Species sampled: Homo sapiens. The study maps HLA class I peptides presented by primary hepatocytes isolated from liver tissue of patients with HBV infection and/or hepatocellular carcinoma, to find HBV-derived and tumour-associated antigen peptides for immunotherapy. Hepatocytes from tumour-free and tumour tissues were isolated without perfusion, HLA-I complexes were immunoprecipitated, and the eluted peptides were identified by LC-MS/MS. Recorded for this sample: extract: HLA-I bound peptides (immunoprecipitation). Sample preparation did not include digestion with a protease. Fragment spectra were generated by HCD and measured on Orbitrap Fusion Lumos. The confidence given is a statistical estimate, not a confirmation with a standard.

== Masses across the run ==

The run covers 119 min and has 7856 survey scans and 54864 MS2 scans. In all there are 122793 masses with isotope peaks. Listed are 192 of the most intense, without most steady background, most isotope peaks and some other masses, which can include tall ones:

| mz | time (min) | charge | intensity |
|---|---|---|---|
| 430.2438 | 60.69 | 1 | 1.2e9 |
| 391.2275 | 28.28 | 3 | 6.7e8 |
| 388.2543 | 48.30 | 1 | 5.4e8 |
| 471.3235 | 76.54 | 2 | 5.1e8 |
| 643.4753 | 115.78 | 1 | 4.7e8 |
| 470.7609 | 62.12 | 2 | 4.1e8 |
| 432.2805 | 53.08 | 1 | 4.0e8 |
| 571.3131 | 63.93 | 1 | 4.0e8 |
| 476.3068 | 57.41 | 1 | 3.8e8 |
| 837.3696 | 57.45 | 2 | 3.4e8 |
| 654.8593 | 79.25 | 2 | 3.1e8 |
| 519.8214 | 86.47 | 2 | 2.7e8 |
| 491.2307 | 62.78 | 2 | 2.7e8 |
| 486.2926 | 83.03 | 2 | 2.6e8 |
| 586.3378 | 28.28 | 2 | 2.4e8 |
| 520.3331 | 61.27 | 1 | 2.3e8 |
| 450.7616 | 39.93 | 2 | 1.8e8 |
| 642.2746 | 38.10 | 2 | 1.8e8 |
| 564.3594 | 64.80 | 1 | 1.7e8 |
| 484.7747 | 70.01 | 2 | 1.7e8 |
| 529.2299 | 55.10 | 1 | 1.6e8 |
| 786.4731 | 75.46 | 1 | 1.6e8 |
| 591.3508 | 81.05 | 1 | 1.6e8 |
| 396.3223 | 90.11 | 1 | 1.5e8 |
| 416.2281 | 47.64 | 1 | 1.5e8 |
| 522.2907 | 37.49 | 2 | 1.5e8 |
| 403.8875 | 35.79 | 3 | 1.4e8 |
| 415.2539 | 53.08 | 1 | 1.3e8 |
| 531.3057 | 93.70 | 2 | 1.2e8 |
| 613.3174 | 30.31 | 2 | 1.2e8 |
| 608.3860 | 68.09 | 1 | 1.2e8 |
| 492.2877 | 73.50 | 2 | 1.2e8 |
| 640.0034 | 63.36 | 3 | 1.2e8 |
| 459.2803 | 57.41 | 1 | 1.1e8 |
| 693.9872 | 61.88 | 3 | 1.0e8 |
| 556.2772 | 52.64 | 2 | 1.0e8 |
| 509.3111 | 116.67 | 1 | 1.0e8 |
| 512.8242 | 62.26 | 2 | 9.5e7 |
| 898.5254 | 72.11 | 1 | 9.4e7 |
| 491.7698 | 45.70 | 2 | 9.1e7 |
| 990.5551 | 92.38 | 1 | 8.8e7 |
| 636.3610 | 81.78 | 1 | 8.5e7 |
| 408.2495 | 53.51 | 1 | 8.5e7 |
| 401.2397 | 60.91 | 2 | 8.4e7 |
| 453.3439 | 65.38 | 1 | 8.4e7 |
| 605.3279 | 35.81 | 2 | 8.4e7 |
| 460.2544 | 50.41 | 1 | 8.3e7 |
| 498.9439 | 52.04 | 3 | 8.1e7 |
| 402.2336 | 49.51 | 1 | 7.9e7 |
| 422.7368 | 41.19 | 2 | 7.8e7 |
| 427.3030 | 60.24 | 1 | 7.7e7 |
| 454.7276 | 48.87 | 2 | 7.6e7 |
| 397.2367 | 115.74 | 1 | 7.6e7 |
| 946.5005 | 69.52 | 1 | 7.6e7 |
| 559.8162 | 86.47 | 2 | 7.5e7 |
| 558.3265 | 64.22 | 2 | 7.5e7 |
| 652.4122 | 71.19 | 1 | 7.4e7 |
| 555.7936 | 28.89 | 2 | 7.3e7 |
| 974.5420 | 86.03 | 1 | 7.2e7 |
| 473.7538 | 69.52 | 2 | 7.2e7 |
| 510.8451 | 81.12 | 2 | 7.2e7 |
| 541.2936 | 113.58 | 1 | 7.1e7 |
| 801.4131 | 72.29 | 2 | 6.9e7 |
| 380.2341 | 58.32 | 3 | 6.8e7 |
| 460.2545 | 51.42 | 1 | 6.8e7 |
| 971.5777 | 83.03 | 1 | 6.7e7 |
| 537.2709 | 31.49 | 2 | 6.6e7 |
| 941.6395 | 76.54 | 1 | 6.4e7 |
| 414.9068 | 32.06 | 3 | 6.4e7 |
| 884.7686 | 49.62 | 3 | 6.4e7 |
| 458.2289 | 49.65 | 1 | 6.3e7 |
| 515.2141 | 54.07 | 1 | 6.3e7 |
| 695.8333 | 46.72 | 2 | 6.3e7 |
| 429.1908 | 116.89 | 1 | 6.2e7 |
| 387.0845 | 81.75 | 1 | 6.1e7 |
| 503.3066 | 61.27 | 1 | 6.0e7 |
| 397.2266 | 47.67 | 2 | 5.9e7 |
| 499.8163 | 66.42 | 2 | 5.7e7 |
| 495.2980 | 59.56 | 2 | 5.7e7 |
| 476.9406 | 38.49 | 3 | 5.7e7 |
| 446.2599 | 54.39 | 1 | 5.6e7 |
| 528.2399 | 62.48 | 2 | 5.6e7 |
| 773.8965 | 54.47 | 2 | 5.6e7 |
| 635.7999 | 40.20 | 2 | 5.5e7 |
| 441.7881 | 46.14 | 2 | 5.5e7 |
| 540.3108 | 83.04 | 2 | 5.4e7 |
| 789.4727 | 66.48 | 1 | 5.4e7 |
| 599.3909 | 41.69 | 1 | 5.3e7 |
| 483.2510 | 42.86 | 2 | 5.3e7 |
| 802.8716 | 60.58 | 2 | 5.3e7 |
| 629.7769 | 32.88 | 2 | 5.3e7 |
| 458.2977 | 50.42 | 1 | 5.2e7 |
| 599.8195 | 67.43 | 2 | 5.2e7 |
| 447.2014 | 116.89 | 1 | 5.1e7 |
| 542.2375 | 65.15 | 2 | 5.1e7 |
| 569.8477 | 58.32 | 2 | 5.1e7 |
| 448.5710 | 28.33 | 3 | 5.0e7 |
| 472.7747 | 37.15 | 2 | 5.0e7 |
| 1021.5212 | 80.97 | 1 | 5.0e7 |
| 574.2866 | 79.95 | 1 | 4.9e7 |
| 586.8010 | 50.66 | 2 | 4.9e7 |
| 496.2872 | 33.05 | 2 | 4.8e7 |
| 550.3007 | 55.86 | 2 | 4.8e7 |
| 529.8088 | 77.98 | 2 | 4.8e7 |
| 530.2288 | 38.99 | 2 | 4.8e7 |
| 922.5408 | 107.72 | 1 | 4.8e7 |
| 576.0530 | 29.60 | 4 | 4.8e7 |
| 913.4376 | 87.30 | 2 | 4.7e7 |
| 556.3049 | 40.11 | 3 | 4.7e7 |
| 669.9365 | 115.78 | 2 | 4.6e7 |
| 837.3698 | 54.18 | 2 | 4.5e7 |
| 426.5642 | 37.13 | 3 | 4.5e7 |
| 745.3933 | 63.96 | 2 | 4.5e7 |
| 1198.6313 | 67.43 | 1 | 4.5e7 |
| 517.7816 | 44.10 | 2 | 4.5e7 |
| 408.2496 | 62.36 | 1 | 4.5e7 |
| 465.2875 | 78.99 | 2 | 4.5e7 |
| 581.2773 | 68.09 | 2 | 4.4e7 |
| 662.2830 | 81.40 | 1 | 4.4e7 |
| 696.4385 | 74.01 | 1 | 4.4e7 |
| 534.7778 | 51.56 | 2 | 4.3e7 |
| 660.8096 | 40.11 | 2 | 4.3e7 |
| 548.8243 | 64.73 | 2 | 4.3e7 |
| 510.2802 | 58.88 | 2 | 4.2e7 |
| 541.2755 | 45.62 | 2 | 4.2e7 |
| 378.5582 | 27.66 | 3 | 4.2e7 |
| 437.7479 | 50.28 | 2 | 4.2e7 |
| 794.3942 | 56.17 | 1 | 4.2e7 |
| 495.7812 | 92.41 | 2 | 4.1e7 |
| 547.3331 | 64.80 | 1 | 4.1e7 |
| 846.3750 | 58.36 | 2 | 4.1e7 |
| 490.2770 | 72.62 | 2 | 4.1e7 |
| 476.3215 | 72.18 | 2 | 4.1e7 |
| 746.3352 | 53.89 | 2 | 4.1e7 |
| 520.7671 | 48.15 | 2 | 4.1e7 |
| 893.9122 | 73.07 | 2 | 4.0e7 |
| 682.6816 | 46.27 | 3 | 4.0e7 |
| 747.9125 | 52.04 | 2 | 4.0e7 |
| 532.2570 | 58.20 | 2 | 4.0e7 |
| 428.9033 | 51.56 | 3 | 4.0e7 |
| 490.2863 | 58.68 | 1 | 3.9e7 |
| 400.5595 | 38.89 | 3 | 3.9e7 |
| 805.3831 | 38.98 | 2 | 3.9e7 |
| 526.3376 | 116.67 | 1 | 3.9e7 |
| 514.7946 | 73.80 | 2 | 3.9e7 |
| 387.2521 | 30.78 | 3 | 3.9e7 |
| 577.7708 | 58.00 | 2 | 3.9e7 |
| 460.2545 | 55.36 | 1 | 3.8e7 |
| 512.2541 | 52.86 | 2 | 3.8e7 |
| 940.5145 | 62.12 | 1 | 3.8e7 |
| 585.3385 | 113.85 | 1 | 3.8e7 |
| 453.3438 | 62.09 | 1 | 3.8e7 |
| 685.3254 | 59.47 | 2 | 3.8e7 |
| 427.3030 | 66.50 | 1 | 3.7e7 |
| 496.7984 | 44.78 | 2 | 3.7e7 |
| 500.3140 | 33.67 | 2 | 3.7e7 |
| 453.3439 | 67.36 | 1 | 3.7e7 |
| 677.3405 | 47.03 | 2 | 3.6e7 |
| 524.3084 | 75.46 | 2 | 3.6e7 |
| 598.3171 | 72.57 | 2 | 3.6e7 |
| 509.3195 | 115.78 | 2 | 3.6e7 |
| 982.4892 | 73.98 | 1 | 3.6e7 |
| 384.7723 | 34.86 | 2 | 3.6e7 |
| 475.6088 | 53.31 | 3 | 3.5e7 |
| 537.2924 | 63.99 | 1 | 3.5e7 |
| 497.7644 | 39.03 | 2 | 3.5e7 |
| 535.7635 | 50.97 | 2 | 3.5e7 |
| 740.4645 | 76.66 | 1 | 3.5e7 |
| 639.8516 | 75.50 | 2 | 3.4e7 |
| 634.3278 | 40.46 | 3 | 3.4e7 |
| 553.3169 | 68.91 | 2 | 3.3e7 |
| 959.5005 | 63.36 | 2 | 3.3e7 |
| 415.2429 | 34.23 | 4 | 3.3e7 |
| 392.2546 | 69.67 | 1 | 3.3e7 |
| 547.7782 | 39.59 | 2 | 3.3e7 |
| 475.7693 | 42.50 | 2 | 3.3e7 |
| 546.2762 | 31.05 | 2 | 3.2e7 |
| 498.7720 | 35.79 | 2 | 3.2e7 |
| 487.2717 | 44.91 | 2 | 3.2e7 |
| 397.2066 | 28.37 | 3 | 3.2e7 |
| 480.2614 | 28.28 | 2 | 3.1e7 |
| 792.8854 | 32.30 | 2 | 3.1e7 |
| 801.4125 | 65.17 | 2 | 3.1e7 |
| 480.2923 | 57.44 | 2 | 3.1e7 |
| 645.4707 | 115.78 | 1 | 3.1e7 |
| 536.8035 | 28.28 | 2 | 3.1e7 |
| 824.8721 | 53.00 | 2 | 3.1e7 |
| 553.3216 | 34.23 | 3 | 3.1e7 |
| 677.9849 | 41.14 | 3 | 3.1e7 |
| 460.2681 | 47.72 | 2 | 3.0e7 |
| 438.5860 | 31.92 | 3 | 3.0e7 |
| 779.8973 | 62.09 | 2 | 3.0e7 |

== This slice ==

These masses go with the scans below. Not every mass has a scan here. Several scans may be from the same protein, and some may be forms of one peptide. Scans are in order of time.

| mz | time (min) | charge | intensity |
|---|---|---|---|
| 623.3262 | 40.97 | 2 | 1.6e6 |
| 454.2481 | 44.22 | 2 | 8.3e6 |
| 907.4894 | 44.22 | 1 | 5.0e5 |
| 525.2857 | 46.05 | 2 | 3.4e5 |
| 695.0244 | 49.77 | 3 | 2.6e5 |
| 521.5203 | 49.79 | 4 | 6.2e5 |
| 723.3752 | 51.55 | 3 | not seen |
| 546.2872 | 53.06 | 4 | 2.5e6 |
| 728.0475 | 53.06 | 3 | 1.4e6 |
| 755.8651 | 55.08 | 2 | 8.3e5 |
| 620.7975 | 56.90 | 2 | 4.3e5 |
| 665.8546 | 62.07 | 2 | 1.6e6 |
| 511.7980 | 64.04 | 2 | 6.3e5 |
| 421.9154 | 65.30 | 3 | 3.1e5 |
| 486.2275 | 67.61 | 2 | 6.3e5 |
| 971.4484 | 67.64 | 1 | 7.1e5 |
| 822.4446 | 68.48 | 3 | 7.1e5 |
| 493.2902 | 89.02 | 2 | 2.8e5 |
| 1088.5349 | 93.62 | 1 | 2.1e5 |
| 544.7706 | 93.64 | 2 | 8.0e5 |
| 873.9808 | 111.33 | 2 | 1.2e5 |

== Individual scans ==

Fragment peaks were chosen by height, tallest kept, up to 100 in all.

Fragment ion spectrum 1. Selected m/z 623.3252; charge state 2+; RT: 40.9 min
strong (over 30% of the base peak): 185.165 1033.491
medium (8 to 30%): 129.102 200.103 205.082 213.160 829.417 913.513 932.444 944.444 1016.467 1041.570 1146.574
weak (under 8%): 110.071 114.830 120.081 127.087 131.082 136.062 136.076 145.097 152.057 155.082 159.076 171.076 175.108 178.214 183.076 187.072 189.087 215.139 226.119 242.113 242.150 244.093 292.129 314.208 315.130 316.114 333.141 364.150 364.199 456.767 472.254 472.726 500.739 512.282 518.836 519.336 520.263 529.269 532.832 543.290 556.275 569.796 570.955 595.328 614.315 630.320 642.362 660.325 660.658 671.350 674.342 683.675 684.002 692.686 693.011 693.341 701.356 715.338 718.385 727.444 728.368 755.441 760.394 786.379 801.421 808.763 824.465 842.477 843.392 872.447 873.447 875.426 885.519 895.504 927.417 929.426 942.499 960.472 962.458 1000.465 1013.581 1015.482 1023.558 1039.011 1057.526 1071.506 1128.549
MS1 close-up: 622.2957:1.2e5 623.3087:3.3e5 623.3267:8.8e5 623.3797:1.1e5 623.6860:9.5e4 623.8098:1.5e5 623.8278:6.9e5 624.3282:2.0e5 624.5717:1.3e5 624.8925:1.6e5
Proposed sequence: VLTGDRISAQDA (secure)
Fragment assignments: 131.08 (internal TG-CO), 159.08 (internal TG), 185.17 (a2), 187.07 (y2-H2O), 200.10 (internal AQ), 205.08 (y2), 213.16 (b2), 215.14 (internal LT), 244.09 (internal QD), 314.21 (b3), 315.13 (y3-H2O), 316.11 (y3-NH3), 333.14 (y3), 472.25 (internal DRIS), 512.28 (b10-H2O^2), 569.80 (b11-H2O^2), 614.32 (prec-H2O^2), 642.36 (b6), 727.44 (a7), 755.44 (b7), 760.39 (y7), 824.47 (b8-H2O), 842.48 (b8), 875.43 (y8), 885.52 (a9), 895.50 (b9-H2O), 913.51 (b9), 932.44 (y9), 1013.58 (a10), 1015.48 (y10-H2O), 1016.47 (y10-NH3), 1023.56 (b10-H2O), 1033.49 (y10), 1041.57 (b10), 1146.57 (y11)

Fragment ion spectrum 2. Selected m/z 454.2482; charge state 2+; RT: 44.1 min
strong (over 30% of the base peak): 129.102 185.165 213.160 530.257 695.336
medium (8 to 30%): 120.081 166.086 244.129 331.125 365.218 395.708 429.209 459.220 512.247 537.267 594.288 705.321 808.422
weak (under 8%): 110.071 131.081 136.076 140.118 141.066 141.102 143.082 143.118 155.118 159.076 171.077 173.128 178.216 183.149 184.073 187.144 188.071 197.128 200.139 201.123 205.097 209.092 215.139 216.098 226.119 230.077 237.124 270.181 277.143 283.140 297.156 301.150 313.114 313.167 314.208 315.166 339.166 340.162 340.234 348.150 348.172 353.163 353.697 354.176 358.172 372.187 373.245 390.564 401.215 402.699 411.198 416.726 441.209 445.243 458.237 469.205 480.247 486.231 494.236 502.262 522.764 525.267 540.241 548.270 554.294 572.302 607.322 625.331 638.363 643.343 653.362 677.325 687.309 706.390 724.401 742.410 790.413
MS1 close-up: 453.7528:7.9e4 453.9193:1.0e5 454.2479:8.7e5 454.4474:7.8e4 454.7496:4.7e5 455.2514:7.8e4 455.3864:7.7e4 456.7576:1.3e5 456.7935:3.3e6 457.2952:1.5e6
Proposed sequence: VLTGGDKAF (secure)
Fragment assignments: 120.08 (imm(F)), 131.08 (internal TG-CO), 141.07 (internal TG-H2O), 159.08 (internal TG), 166.09 (y1), 185.17 (a2), 187.14 (internal LT-CO), 197.13 (internal LT-H2O), 200.14 (internal KA), 213.16 (b2), 215.14 (internal LT), 216.10 (internal TGG), 230.08 (internal GGD), 237.12 (y2), 244.13 (internal DK), 301.15 (internal GDK), 314.21 (b3), 315.17 (internal DKA), 331.13 (internal TGGD), 339.17 (y7-H2O^2), 348.17 (y7^2), 358.17 (internal GGDK), 365.22 (y3), 372.19 (internal GDKA), 395.71 (y8-H2O^2), 445.24 (prec-H2O^2), 480.25 (y4), 525.27 (b6-H2O), 537.27 (y5), 594.29 (y6), 653.36 (b7-H2O), 677.33 (y7-H2O), 695.34 (y7), 724.40 (b8-H2O), 742.41 (b8), 790.41 (y8-H2O), 808.42 (y8)

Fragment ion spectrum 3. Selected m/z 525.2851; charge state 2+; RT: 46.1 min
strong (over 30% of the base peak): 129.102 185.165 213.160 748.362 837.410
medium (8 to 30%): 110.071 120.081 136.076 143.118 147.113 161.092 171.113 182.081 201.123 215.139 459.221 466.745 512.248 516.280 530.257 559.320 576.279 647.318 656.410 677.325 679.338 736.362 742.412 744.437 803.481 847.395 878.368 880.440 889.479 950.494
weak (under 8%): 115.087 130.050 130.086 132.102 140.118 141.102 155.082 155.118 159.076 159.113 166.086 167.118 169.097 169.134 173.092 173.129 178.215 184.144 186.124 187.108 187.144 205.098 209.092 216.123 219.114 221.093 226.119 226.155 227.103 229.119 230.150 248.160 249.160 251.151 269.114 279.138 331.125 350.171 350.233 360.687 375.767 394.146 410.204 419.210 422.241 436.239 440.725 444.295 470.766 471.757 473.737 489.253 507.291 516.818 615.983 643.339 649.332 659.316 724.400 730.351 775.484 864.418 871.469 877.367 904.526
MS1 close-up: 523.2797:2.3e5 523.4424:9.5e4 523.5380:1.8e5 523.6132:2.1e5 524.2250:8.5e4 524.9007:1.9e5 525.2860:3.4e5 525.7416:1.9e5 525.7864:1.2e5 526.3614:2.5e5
Relative to scan 2, the neutral mass is about 142.07 Da heavier. Recurring here: that scan's b2 and b8. Moved by the same mass, divided by the ion's charge: that scan's y3 to 507.29 (y5 here), y5 to 679.34 (y7 here), y6 to 736.36 (y8 here), y7 to 837.41 (y9 here), y7^2 to 419.21 (y9^2 here).
Proposed sequence: VLTGGDKAFAA (secure)
Fragment assignments: 120.08 (imm(F)), 161.09 (y2), 185.17 (a2), 213.16 (b2), 331.13 (internal TGGD), 410.20 (y9-H2O^2), 419.21 (y9^2), 436.24 (b9-H2O^2), 466.75 (y10-H2O^2), 471.76 (b10-H2O^2), 507.29 (y5), 516.28 (prec-H2O^2), 679.34 (y7), 724.40 (b8-H2O), 736.36 (y8), 742.41 (b8), 837.41 (y9), 871.47 (b9-H2O), 889.48 (b9), 950.49 (y10)

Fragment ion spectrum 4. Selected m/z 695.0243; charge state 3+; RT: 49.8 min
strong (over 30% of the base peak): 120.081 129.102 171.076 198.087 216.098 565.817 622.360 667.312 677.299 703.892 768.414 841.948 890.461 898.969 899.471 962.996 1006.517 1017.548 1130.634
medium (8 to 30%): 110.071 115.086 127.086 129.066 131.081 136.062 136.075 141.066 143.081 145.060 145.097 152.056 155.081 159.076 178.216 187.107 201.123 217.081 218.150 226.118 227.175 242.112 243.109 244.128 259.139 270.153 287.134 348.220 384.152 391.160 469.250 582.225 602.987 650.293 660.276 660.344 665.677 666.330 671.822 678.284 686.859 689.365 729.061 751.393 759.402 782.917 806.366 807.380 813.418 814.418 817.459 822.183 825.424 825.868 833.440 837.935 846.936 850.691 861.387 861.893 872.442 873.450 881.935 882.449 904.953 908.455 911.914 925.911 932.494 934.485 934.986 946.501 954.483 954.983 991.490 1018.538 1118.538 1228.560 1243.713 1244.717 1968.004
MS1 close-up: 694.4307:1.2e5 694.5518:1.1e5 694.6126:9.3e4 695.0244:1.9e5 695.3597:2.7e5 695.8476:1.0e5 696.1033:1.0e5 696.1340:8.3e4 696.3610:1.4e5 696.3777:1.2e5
Proposed sequence: ASGANFEYIIAEKRGKNNT (secure)
Fragment assignments: 120.08 (imm(F)), 129.07 (internal GA), 131.08 (a2), 136.08 (imm(Y)), 141.07 (b2-H2O), 145.06 (internal SG), 159.08 (b2), 198.09 (b3-H2O), 216.10 (b3), 217.08 (y2-NH3), 227.18 (internal II), 243.11 (internal GAN), 259.14 (a4), 287.13 (b4), 384.15 (b5-NH3), 391.16 (internal NFE), 565.82 (y10^2), 622.36 (y11^2), 677.30 (b7), 689.37 (y6), 703.89 (y12^2), 759.40 (y13-H2O^2), 768.41 (y13^2), 817.46 (y7), 833.44 (y14-NH3^2), 841.95 (y14^2), 890.46 (y15-NH3^2), 898.97 (y15^2), 899.47 (y15^2 iso1), 934.49 (y16^2), 934.99 (y16^2 iso1), 946.50 (y8), 954.48 (y17-NH3^2), 954.98 (y17-NH3^2 iso1), 963.00 (y17^2), 1006.52 (y18^2), 1017.55 (y9), 1130.63 (y10), 1243.71 (y11), 1244.72 (y11 iso1)

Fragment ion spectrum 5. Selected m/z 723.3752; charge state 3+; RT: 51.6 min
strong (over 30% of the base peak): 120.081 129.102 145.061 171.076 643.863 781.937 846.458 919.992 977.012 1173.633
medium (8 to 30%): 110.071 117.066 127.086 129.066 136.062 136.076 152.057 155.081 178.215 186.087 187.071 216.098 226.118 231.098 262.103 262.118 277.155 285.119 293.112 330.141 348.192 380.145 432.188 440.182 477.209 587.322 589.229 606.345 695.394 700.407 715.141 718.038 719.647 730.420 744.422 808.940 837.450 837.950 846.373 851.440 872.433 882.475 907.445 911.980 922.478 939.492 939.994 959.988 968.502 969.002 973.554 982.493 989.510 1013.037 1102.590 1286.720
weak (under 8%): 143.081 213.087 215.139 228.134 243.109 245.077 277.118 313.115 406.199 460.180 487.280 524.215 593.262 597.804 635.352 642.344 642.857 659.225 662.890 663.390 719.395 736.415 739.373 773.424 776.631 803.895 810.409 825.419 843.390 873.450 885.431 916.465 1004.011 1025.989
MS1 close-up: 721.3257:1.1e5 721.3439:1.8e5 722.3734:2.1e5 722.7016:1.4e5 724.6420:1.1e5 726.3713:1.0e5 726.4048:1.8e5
Proposed sequence: SGANFEYIIAEKRGKNNTVG (secure)
Fragment assignments: 117.07 (a2), 120.08 (imm(F)), 129.07 (internal GA), 136.08 (imm(Y)), 145.06 (b2), 186.09 (internal AN), 216.10 (b3), 243.11 (internal GAN), 262.12 (internal NF), 277.12 (internal FE), 277.16 (internal YI), 293.11 (internal EY), 313.12 (b4-NH3), 330.14 (b4), 406.20 (internal EYI), 440.18 (internal FEY), 460.18 (b5-NH3), 477.21 (b5), 487.28 (y9^2), 587.32 (y11^2), 589.23 (b6-NH3), 635.35 (y12-NH3^2), 643.86 (y12^2), 700.41 (y13^2), 773.42 (y14-NH3^2), 781.94 (y14^2), 837.45 (y15-H2O^2), 837.95 (y15-NH3^2), 846.46 (y15^2), 919.99 (y16^2), 968.50 (y17-NH3^2), 969.00 (y17-NH3^2 iso1), 973.55 (y9), 977.01 (y17^2), 1004.01 (y18-NH3^2), 1102.59 (y10), 1173.63 (y11), 1286.72 (y12)

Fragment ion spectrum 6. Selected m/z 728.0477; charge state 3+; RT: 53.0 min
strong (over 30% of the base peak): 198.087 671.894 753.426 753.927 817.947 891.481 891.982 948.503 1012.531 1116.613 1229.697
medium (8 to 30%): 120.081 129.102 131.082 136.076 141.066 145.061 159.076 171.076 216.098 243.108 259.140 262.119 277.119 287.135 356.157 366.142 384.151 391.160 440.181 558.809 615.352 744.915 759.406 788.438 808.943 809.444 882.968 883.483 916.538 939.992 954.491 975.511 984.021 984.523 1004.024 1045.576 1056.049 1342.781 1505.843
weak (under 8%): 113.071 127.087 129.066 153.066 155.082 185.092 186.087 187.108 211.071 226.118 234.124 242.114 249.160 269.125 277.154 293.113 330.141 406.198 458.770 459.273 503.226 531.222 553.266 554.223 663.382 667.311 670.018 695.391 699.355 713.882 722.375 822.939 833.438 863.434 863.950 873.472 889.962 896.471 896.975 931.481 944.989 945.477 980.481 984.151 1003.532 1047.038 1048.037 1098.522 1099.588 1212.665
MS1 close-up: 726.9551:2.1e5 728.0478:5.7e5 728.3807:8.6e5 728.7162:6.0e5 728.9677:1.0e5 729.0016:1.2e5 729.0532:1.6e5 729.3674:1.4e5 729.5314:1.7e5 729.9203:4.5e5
Compared with scan 4, this peptide measures about 99.07 Da heavier. Recurring here: scan 4's b2, b3 and b4. Shifted by that mass: that scan's y6 to 788.44 (y7 here), y7 to 916.54 (y8 here), y8 to 1045.58 (y9 here), y9 to 1116.61 (y10 here), y10 to 1229.70 (y11 here).
Proposed sequence: ASGANFEYIIAEKRGKNNTV (secure)
Fragment assignments: 120.08 (imm(F)), 129.07 (internal GA), 131.08 (a2), 136.08 (imm(Y)), 141.07 (b2-H2O), 145.06 (internal SG), 159.08 (b2), 186.09 (internal AN), 198.09 (b3-H2O), 216.10 (b3), 234.12 (internal NF-CO), 243.11 (internal GAN), 249.16 (internal YI-CO), 259.14 (a4), 262.12 (internal NF), 269.13 (b4-H2O), 277.12 (internal FE), 277.15 (internal YI), 287.14 (b4), 293.11 (internal EY), 330.14 (internal NNT), 384.15 (b5-NH3), 391.16 (internal NFE), 406.20 (internal EYI), 440.18 (internal FEY), 458.77 (y8^2), 459.27 (y8^2 iso1), 531.22 (b6-NH3), 553.27 (internal FEYI), 554.22 (internal NFEY), 558.81 (y10^2), 615.35 (y11^2), 663.38 (y12-NH3^2), 671.89 (y12^2), 722.38 (prec-NH3^3), 744.92 (y13-NH3^2), 753.43 (y13^2), 753.93 (y13^2 iso1), 788.44 (y7), 808.94 (y14-H2O^2), 809.44 (y14-H2O^2 iso1), 817.95 (y14^2), 882.97 (y15-NH3^2), 891.48 (y15^2), 891.98 (y15^2 iso1), 916.54 (y8), 939.99 (y16-NH3^2), 948.50 (y16^2), 975.51 (y17-NH3^2), 984.02 (y17^2), 984.52 (y17^2 iso1), 1003.53 (y18-H2O^2), 1004.02 (y18-NH3^2), 1012.53 (y18^2), 1045.58 (y9), 1047.04 (y19-H2O^2), 1056.05 (y19^2), 1099.59 (y10-NH3), 1116.61 (y10), 1212.67 (y11-NH3), 1229.70 (y11), 1342.78 (y12), 1505.84 (y13)

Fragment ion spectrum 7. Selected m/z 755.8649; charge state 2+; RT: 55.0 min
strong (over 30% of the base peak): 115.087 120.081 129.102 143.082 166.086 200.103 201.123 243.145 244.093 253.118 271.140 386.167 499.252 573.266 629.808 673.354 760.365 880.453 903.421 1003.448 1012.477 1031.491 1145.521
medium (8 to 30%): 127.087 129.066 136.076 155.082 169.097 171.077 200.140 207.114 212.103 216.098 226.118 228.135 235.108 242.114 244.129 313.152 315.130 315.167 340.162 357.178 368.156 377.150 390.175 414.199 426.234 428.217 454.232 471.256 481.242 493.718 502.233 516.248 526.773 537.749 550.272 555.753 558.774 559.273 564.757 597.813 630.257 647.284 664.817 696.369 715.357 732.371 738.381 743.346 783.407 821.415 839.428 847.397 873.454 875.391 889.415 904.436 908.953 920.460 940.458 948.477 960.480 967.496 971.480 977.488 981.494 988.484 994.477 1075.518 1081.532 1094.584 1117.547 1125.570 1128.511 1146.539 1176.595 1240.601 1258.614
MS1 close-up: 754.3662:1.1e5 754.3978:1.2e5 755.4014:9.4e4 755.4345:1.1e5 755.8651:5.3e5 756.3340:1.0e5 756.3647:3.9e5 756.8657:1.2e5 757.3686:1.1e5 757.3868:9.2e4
Proposed sequence: AAGADIKEM[+15.9949]QNLSF (secure)
Fragment assignments: 115.09 (a2), 120.08 (imm(F)), 143.08 (b2), 166.09 (y1), 200.10 (b3), 235.11 (y2-H2O), 243.15 (a4), 244.09 (internal GAD), 253.12 (y2), 271.14 (b4), 315.13 (internal AGAD), 315.17 (internal NLS), 357.18 (internal GADI), 368.16 (b5-H2O), 386.17 (b5), 471.26 (a6), 481.24 (b6-H2O), 499.25 (b6), 516.25 (b10^2), 564.76 (b11-NH3^2), 573.27 (b11^2), 629.81 (b12^2), 664.82 (b13-NH3^2), 738.38 (b8-H2O), 839.43 (b9-CH4SO), 903.42 (b9), 948.48 (y8-CH4SO), 1012.48 (y8), 1031.49 (b10), 1081.53 (b11-CH4SO), 1125.57 (y9), 1145.52 (b11), 1176.60 (y10-CH4SO), 1258.61 (b12)

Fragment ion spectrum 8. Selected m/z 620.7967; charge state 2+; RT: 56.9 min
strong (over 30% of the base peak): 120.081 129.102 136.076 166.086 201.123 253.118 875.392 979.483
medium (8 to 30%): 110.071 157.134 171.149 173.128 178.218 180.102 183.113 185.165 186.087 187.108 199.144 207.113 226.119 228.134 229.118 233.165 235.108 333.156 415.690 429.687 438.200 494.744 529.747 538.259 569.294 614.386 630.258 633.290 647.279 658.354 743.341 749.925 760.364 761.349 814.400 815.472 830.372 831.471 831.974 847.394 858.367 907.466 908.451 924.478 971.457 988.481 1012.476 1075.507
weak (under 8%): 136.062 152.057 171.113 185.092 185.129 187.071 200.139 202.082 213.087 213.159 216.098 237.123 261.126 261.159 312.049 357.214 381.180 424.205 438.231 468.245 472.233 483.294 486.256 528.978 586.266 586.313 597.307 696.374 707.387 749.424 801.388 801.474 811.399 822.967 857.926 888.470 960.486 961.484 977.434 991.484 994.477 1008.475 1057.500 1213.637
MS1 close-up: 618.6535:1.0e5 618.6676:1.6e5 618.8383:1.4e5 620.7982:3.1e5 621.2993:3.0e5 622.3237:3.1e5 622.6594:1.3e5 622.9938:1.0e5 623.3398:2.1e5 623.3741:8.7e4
Compared with scan 7, this peptide measures about 270.14 Da lighter. Recurring here: that scan's y1, y2 and y8. Moved by the same mass, divided by the ion's charge: scan 7's b6 to 229.12 (b2 here), b9 to 633.29 (b5 here), b10 to 761.35 (b6 here), b10^2 to 381.18 (b6^2 here), b11 to 875.39 (b7 here).
Proposed sequence: DIKEM[+15.9949]QNLSF (secure)
Fragment assignments: 120.08 (imm(F)), 166.09 (y1), 200.14 (internal NL-CO), 201.12 (a2), 228.13 (internal NL), 229.12 (b2), 235.11 (y2-H2O), 253.12 (y2), 357.21 (b3), 381.18 (b6^2), 429.69 (b7-NH3^2), 438.20 (b7^2), 468.25 (b4-H2O), 486.26 (b4), 494.74 (b8^2), 529.75 (b9-NH3^2), 538.26 (b9^2), 569.29 (b5-CH4SO), 633.29 (b5), 743.34 (b6-H2O), 761.35 (b6), 811.40 (b7-CH4SO), 847.39 (a7), 858.37 (b7-NH3), 875.39 (b7), 924.48 (b8-CH4SO), 960.49 (a8), 961.48 (a8 iso1), 971.46 (b8-NH3), 988.48 (b8), 1012.48 (y8), 1057.50 (b9-H2O), 1075.51 (b9)

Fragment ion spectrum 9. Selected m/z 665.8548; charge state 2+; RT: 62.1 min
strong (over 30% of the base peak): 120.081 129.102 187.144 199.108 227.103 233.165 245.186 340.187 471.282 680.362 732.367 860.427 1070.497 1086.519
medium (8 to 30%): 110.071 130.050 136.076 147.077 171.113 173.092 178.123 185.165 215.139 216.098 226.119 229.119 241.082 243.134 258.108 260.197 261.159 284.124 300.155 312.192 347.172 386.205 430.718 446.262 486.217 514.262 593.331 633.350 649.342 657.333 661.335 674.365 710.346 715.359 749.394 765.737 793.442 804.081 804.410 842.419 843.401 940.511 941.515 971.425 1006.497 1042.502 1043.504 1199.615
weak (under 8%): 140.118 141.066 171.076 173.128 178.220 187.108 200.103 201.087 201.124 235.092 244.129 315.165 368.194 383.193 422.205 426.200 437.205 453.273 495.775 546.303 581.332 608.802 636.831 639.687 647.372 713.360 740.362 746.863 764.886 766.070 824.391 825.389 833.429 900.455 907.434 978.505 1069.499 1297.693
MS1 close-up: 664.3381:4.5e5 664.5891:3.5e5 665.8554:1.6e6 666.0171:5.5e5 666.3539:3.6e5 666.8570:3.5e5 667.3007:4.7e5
Proposed sequence: GEKAQFAQPEIL (secure)
Fragment assignments: 120.08 (imm(F)), 245.19 (y2), 315.17 (b3), 340.19 (internal PEI), 347.17 (internal AQF), 368.19 (b4-H2O), 386.21 (b4), 422.21 (b8-NH3^2), 426.20 (internal AQPE), 430.72 (b8^2), 453.27 (y4-H2O), 471.28 (y4), 514.26 (b5), 581.33 (y5-H2O), 661.34 (b6), 732.37 (b7), 842.42 (b8-H2O), 843.40 (b8-NH3), 860.43 (b8), 1069.50 (b10-NH3), 1086.52 (b10), 1199.62 (b11)

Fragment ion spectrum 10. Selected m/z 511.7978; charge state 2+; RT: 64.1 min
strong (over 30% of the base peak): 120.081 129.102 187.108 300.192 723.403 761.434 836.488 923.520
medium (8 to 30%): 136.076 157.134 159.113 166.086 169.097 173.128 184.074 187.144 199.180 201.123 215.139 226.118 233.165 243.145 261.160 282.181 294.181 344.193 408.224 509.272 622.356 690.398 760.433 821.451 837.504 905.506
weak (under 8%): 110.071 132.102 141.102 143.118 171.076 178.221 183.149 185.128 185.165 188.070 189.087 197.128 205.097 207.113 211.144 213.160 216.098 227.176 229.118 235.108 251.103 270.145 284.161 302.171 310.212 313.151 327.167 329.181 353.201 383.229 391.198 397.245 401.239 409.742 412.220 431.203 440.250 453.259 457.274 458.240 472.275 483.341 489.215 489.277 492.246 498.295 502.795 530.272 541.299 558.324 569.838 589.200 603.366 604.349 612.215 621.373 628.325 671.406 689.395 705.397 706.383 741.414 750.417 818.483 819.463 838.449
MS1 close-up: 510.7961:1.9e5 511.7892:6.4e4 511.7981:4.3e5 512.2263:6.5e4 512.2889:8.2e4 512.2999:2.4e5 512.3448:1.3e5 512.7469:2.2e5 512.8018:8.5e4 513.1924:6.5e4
Proposed sequence: VSLTLTNKF (secure)
Fragment assignments: 120.08 (imm(F)), 159.11 (a2), 166.09 (y1), 169.10 (b2-H2O), 173.13 (internal SL-CO), 187.11 (b2), 187.14 (internal LT-CO), 197.13 (internal LT-H2O), 201.12 (internal SL), 215.14 (internal LT), 216.10 (internal TN), 243.15 (internal NK), 282.18 (b3-H2O), 284.16 (internal SLT-H2O), 294.18 (y2), 300.19 (b3), 302.17 (internal SLT), 329.18 (internal LTN), 344.19 (internal TNK), 353.20 (y6-H2O^2), 383.23 (b4-H2O), 391.20 (y3-NH3), 401.24 (b4), 408.22 (y3), 409.74 (y7-H2O^2), 453.26 (y8-H2O^2), 457.27 (internal LTNK), 492.25 (y4-NH3), 502.80 (prec-H2O^2), 509.27 (y4), 604.35 (y5-H2O), 622.36 (y5), 705.40 (y6-H2O), 706.38 (y6-NH3), 723.40 (y6), 818.48 (y7-H2O), 819.46 (y7-NH3), 836.49 (y7), 905.51 (y8-H2O), 923.52 (y8)

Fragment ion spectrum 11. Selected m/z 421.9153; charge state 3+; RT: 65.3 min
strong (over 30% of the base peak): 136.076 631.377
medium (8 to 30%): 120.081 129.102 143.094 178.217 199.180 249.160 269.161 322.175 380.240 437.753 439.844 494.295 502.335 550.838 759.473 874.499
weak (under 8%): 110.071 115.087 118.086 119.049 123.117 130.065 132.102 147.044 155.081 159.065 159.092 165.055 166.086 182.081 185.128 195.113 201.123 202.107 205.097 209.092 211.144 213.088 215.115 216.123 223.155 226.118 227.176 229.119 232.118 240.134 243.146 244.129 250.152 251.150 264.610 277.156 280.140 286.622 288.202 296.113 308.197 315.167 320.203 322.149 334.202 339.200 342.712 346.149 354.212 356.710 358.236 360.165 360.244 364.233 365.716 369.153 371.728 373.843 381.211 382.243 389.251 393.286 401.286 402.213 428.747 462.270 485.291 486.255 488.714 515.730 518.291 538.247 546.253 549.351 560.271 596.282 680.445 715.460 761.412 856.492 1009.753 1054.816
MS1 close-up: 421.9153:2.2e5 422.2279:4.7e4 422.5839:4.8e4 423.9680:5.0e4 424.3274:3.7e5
Proposed sequence: YLLDKETLRL (secure)
Fragment assignments: 132.10 (y1), 136.08 (imm(Y)), 199.18 (internal LL-CO), 201.12 (internal LD-CO), 227.18 (internal LL), 229.12 (internal LD), 244.13 (internal DK), 249.16 (a2), 277.16 (b2), 288.20 (y2), 371.73 (y6-NH3^2), 380.24 (y6^2), 401.29 (y3), 428.75 (y7-H2O^2), 437.75 (y7^2), 485.29 (y8-H2O^2), 486.26 (internal LDKE), 494.30 (y8^2), 502.34 (y4), 550.84 (y9^2), 631.38 (y5), 759.47 (y6), 856.49 (y7-H2O), 874.50 (y7)

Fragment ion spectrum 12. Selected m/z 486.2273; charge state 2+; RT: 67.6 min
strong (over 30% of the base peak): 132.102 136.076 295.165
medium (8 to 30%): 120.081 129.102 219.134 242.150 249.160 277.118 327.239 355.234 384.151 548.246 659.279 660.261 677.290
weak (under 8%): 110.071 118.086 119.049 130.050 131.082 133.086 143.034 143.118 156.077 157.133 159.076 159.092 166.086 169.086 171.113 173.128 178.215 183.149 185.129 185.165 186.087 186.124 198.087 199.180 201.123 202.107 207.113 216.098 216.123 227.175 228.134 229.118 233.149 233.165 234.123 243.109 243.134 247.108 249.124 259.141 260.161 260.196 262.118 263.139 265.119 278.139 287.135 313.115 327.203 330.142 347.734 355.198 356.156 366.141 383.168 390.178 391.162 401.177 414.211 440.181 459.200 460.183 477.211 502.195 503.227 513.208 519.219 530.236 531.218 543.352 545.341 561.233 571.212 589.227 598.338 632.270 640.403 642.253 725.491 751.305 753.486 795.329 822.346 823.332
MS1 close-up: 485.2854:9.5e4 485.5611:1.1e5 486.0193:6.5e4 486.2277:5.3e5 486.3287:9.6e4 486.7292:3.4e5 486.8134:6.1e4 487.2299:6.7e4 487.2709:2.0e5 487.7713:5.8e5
Relative to scan 4, the neutral mass is about 1111.61 Da lighter. Recurring here: scan 4's b2, b3, b4 and b7. Moved by the same mass: scan 4's y11 to 132.10 (y1 here).
Proposed sequence: ASGANFEYI (secure)
Fragment assignments: 120.08 (imm(F)), 131.08 (a2), 132.10 (y1), 136.08 (imm(Y)), 159.08 (b2), 186.09 (internal AN), 198.09 (b3-H2O), 216.10 (b3), 234.12 (internal NF-CO), 243.11 (internal GAN), 249.12 (internal FE-CO), 259.14 (a4), 262.12 (internal NF), 277.12 (internal FE), 287.14 (b4), 295.17 (y2), 330.14 (internal SGAN), 383.17 (b5-H2O), 384.15 (b5-NH3), 390.18 (internal GANF), 391.16 (internal NFE), 401.18 (b5), 440.18 (internal FEY), 530.24 (b6-H2O), 531.22 (b6-NH3), 548.25 (b6), 659.28 (b7-H2O), 660.26 (b7-NH3), 677.29 (b7), 822.35 (b8-H2O), 823.33 (b8-NH3)

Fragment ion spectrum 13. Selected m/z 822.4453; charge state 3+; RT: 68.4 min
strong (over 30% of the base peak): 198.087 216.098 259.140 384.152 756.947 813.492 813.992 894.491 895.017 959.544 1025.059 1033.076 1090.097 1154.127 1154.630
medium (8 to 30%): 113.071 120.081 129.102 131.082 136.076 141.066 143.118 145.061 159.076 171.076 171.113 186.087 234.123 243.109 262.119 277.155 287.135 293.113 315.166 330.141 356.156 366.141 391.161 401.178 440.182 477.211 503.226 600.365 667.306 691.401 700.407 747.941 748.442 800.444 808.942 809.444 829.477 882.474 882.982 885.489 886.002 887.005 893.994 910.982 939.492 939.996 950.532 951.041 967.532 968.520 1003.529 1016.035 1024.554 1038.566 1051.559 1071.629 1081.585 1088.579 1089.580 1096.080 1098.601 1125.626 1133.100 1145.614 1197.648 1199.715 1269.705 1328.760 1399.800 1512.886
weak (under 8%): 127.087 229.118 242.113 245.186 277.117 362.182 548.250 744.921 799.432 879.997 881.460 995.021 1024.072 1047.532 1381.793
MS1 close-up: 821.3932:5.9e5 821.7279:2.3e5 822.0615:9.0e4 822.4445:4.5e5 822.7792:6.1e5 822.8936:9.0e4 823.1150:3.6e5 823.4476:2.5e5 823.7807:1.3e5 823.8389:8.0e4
Against scan 6, the neutral mass is about 283.19 Da heavier. Recurring here: that scan's b2, b3 and b4. Moved by the same mass, divided by the ion's charge: scan 6's y7 to 1071.63 (y10 here), y8 to 1199.72 (y11 here), y8^2 to 600.37 (y11^2 here), y9 to 1328.76 (y12 here), y10 to 1399.80 (y13 here).
Proposed sequence: ASGANFEYIIAEKRGKNNTVGLI (secure)
Fragment assignments: 120.08 (imm(F)), 131.08 (a2), 136.08 (imm(Y)), 141.07 (b2-H2O), 143.12 (internal GL-CO), 145.06 (internal SG), 159.08 (b2), 171.11 (internal GL), 186.09 (internal AN), 198.09 (b3-H2O), 216.10 (b3), 234.12 (internal NF-CO), 243.11 (internal GAN), 245.19 (y2), 259.14 (a4), 262.12 (internal NF), 277.12 (internal FE), 277.16 (internal YI), 287.14 (b4), 293.11 (internal EY), 315.17 (internal NTV), 330.14 (internal NNT), 384.15 (b5-NH3), 391.16 (internal NFE), 401.18 (b5), 440.18 (internal FEY), 548.25 (b6), 600.37 (y11^2), 691.40 (y13-H2O^2), 700.41 (y13^2), 747.94 (y14-H2O^2), 748.44 (y14-H2O^2 iso1), 756.95 (y14^2), 813.49 (y15^2), 813.99 (y15^2 iso1), 895.02 (y16^2), 950.53 (y17-H2O^2), 951.04 (y17-H2O^2 iso1), 959.54 (y17^2), 1024.07 (y18-H2O^2), 1024.55 (y18-NH3^2), 1025.06 (y18-NH3^2 iso1), 1033.08 (y18^2), 1071.63 (y10), 1081.59 (y19-NH3^2), 1090.10 (y19^2), 1125.63 (y20^2), 1145.61 (y21-NH3^2), 1154.13 (y21^2), 1154.63 (y21^2 iso1), 1197.65 (y22^2), 1199.72 (y11), 1328.76 (y12), 1381.79 (y13-H2O), 1399.80 (y13), 1512.89 (y14)

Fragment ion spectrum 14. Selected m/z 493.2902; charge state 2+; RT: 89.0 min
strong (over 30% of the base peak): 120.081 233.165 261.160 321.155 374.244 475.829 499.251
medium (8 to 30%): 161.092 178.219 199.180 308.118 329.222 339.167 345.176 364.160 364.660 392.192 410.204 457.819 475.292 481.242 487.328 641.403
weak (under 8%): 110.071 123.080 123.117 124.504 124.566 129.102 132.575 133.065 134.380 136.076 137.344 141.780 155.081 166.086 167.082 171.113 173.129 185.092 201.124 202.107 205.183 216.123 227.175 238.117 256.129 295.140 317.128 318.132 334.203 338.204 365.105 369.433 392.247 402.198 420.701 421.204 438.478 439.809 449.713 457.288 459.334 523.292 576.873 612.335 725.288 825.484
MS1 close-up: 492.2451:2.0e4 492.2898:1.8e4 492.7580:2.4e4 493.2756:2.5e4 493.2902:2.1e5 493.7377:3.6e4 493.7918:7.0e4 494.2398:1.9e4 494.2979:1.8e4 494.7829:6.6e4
Proposed sequence: FLLLPGPSAA (secure)
Fragment assignments: 120.08 (imm(F)), 155.08 (internal PG), 161.09 (y2), 167.08 (internal PS-H2O), 185.09 (internal PS), 199.18 (internal LL-CO), 227.18 (internal LL), 233.17 (a2), 238.12 (internal PSA-H2O), 256.13 (internal PSA), 261.16 (b2), 339.17 (internal PGPS), 345.18 (y4), 374.24 (b3), 402.20 (y5), 410.20 (internal PGPSA), 459.33 (a4), 481.24 (y6-H2O), 487.33 (b4), 499.25 (y6), 612.34 (y7), 641.40 (b6), 825.48 (b8)

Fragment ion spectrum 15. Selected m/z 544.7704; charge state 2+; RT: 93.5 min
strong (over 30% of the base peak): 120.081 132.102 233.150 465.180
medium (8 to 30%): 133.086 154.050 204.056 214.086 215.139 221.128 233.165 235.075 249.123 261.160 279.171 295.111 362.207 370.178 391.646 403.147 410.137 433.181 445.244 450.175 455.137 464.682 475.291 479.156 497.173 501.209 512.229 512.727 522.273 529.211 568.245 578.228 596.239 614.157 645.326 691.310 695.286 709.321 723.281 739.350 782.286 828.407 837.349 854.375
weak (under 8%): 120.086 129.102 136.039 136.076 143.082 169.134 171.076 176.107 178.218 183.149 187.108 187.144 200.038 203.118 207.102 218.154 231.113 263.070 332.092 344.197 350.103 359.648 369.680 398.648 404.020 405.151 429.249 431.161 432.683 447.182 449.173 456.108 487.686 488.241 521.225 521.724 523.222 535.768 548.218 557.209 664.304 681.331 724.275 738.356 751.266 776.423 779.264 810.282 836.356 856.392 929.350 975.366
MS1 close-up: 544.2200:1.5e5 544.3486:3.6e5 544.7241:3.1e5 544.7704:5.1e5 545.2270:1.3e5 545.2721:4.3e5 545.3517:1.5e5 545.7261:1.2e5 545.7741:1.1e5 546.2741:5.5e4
Proposed sequence: FM[+15.9949]DSVIFTL (secure)
Fragment assignments: 120.08 (imm(F)), 132.10 (y1), 215.14 (y2-H2O), 231.11 (b2-CH4SO), 233.15 (y2), 295.11 (b2), 332.09 (internal M[+15.9949]DS-H2O), 350.10 (internal M[+15.9949]DS), 362.21 (y3-H2O), 410.14 (b3), 449.17 (internal M[+15.9949]DSV), 475.29 (y4-H2O), 479.16 (b4-H2O), 497.17 (b4), 535.77 (prec-H2O^2), 568.25 (a5), 578.23 (b5-H2O), 596.24 (b5), 645.33 (b6-CH4SO), 681.33 (a6), 691.31 (b6-H2O), 709.32 (b6), 776.42 (y7-H2O), 856.39 (b7)

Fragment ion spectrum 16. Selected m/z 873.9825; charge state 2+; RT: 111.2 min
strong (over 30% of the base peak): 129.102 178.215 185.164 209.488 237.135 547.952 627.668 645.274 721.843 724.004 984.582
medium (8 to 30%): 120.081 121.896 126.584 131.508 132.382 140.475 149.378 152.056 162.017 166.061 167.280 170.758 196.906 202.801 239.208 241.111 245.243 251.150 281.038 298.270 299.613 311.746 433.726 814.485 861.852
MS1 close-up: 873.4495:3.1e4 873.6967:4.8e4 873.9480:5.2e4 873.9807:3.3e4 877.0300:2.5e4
Proposed sequence: no reliable match

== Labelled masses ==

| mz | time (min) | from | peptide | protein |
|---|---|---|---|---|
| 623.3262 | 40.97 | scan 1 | VLTGDRISAQDA | ECHS1 |
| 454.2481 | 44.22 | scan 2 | VLTGGDKAF | ECHS1 |
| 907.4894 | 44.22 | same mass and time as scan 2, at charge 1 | VLTGGDKAF | ECHS1 |
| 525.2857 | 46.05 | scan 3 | VLTGGDKAFAA | ECHS1 |
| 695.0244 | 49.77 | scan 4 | ASGANFEYIIAEKRGKNNT | ECHS1 |
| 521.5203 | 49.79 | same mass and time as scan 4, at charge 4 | ASGANFEYIIAEKRGKNNT | ECHS1 |
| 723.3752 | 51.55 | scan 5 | SGANFEYIIAEKRGKNNTVG | ECHS1 |
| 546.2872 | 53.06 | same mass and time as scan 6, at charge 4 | ASGANFEYIIAEKRGKNNTV | ECHS1 |
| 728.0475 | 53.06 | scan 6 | ASGANFEYIIAEKRGKNNTV | ECHS1 |
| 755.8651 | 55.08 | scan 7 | AAGADIKEM[+15.9949]QNLSF | ECHS1 |
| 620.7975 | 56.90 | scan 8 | DIKEM[+15.9949]QNLSF | ECHS1 |
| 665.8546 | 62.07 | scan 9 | GEKAQFAQPEIL | ECHS1 |
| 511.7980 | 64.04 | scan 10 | VSLTLTNKF | IQGAP1 (or a close relative) |
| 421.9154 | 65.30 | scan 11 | YLLDKETLRL | ZER1 |
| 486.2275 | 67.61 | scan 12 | ASGANFEYI | ECHS1 |
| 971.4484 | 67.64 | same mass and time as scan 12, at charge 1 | ASGANFEYI | ECHS1 |
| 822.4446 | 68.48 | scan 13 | ASGANFEYIIAEKRGKNNTVGLI | ECHS1 |
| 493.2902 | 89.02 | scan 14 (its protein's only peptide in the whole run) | FLLLPGPSAA | PPIB (rests on one peptide) |
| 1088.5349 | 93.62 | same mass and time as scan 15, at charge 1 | FM[+15.9949]DSVIFTL | IQGAP1 |
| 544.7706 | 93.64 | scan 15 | FM[+15.9949]DSVIFTL | IQGAP1 |
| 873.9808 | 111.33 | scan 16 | no label | - |

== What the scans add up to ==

- Scans 1, 2, 3, 4, 5, 6, 7, 8, 9, 12 and 13: 11 peptides of Enoyl-CoA hydratase, mitochondrial (ECHS1, P30084). These scans cover residues 28-50, 86-108, 155-166 and 192-203 of its 290 residues.
- Scans 10 and 15: 2 peptides of Ras GTPase-activating-like protein IQGAP1 (IQGAP1, P46940). These scans cover residues 1001-1009 and 1361-1369 of its 1657 residues. 1 of the peptides could also come from a close relative.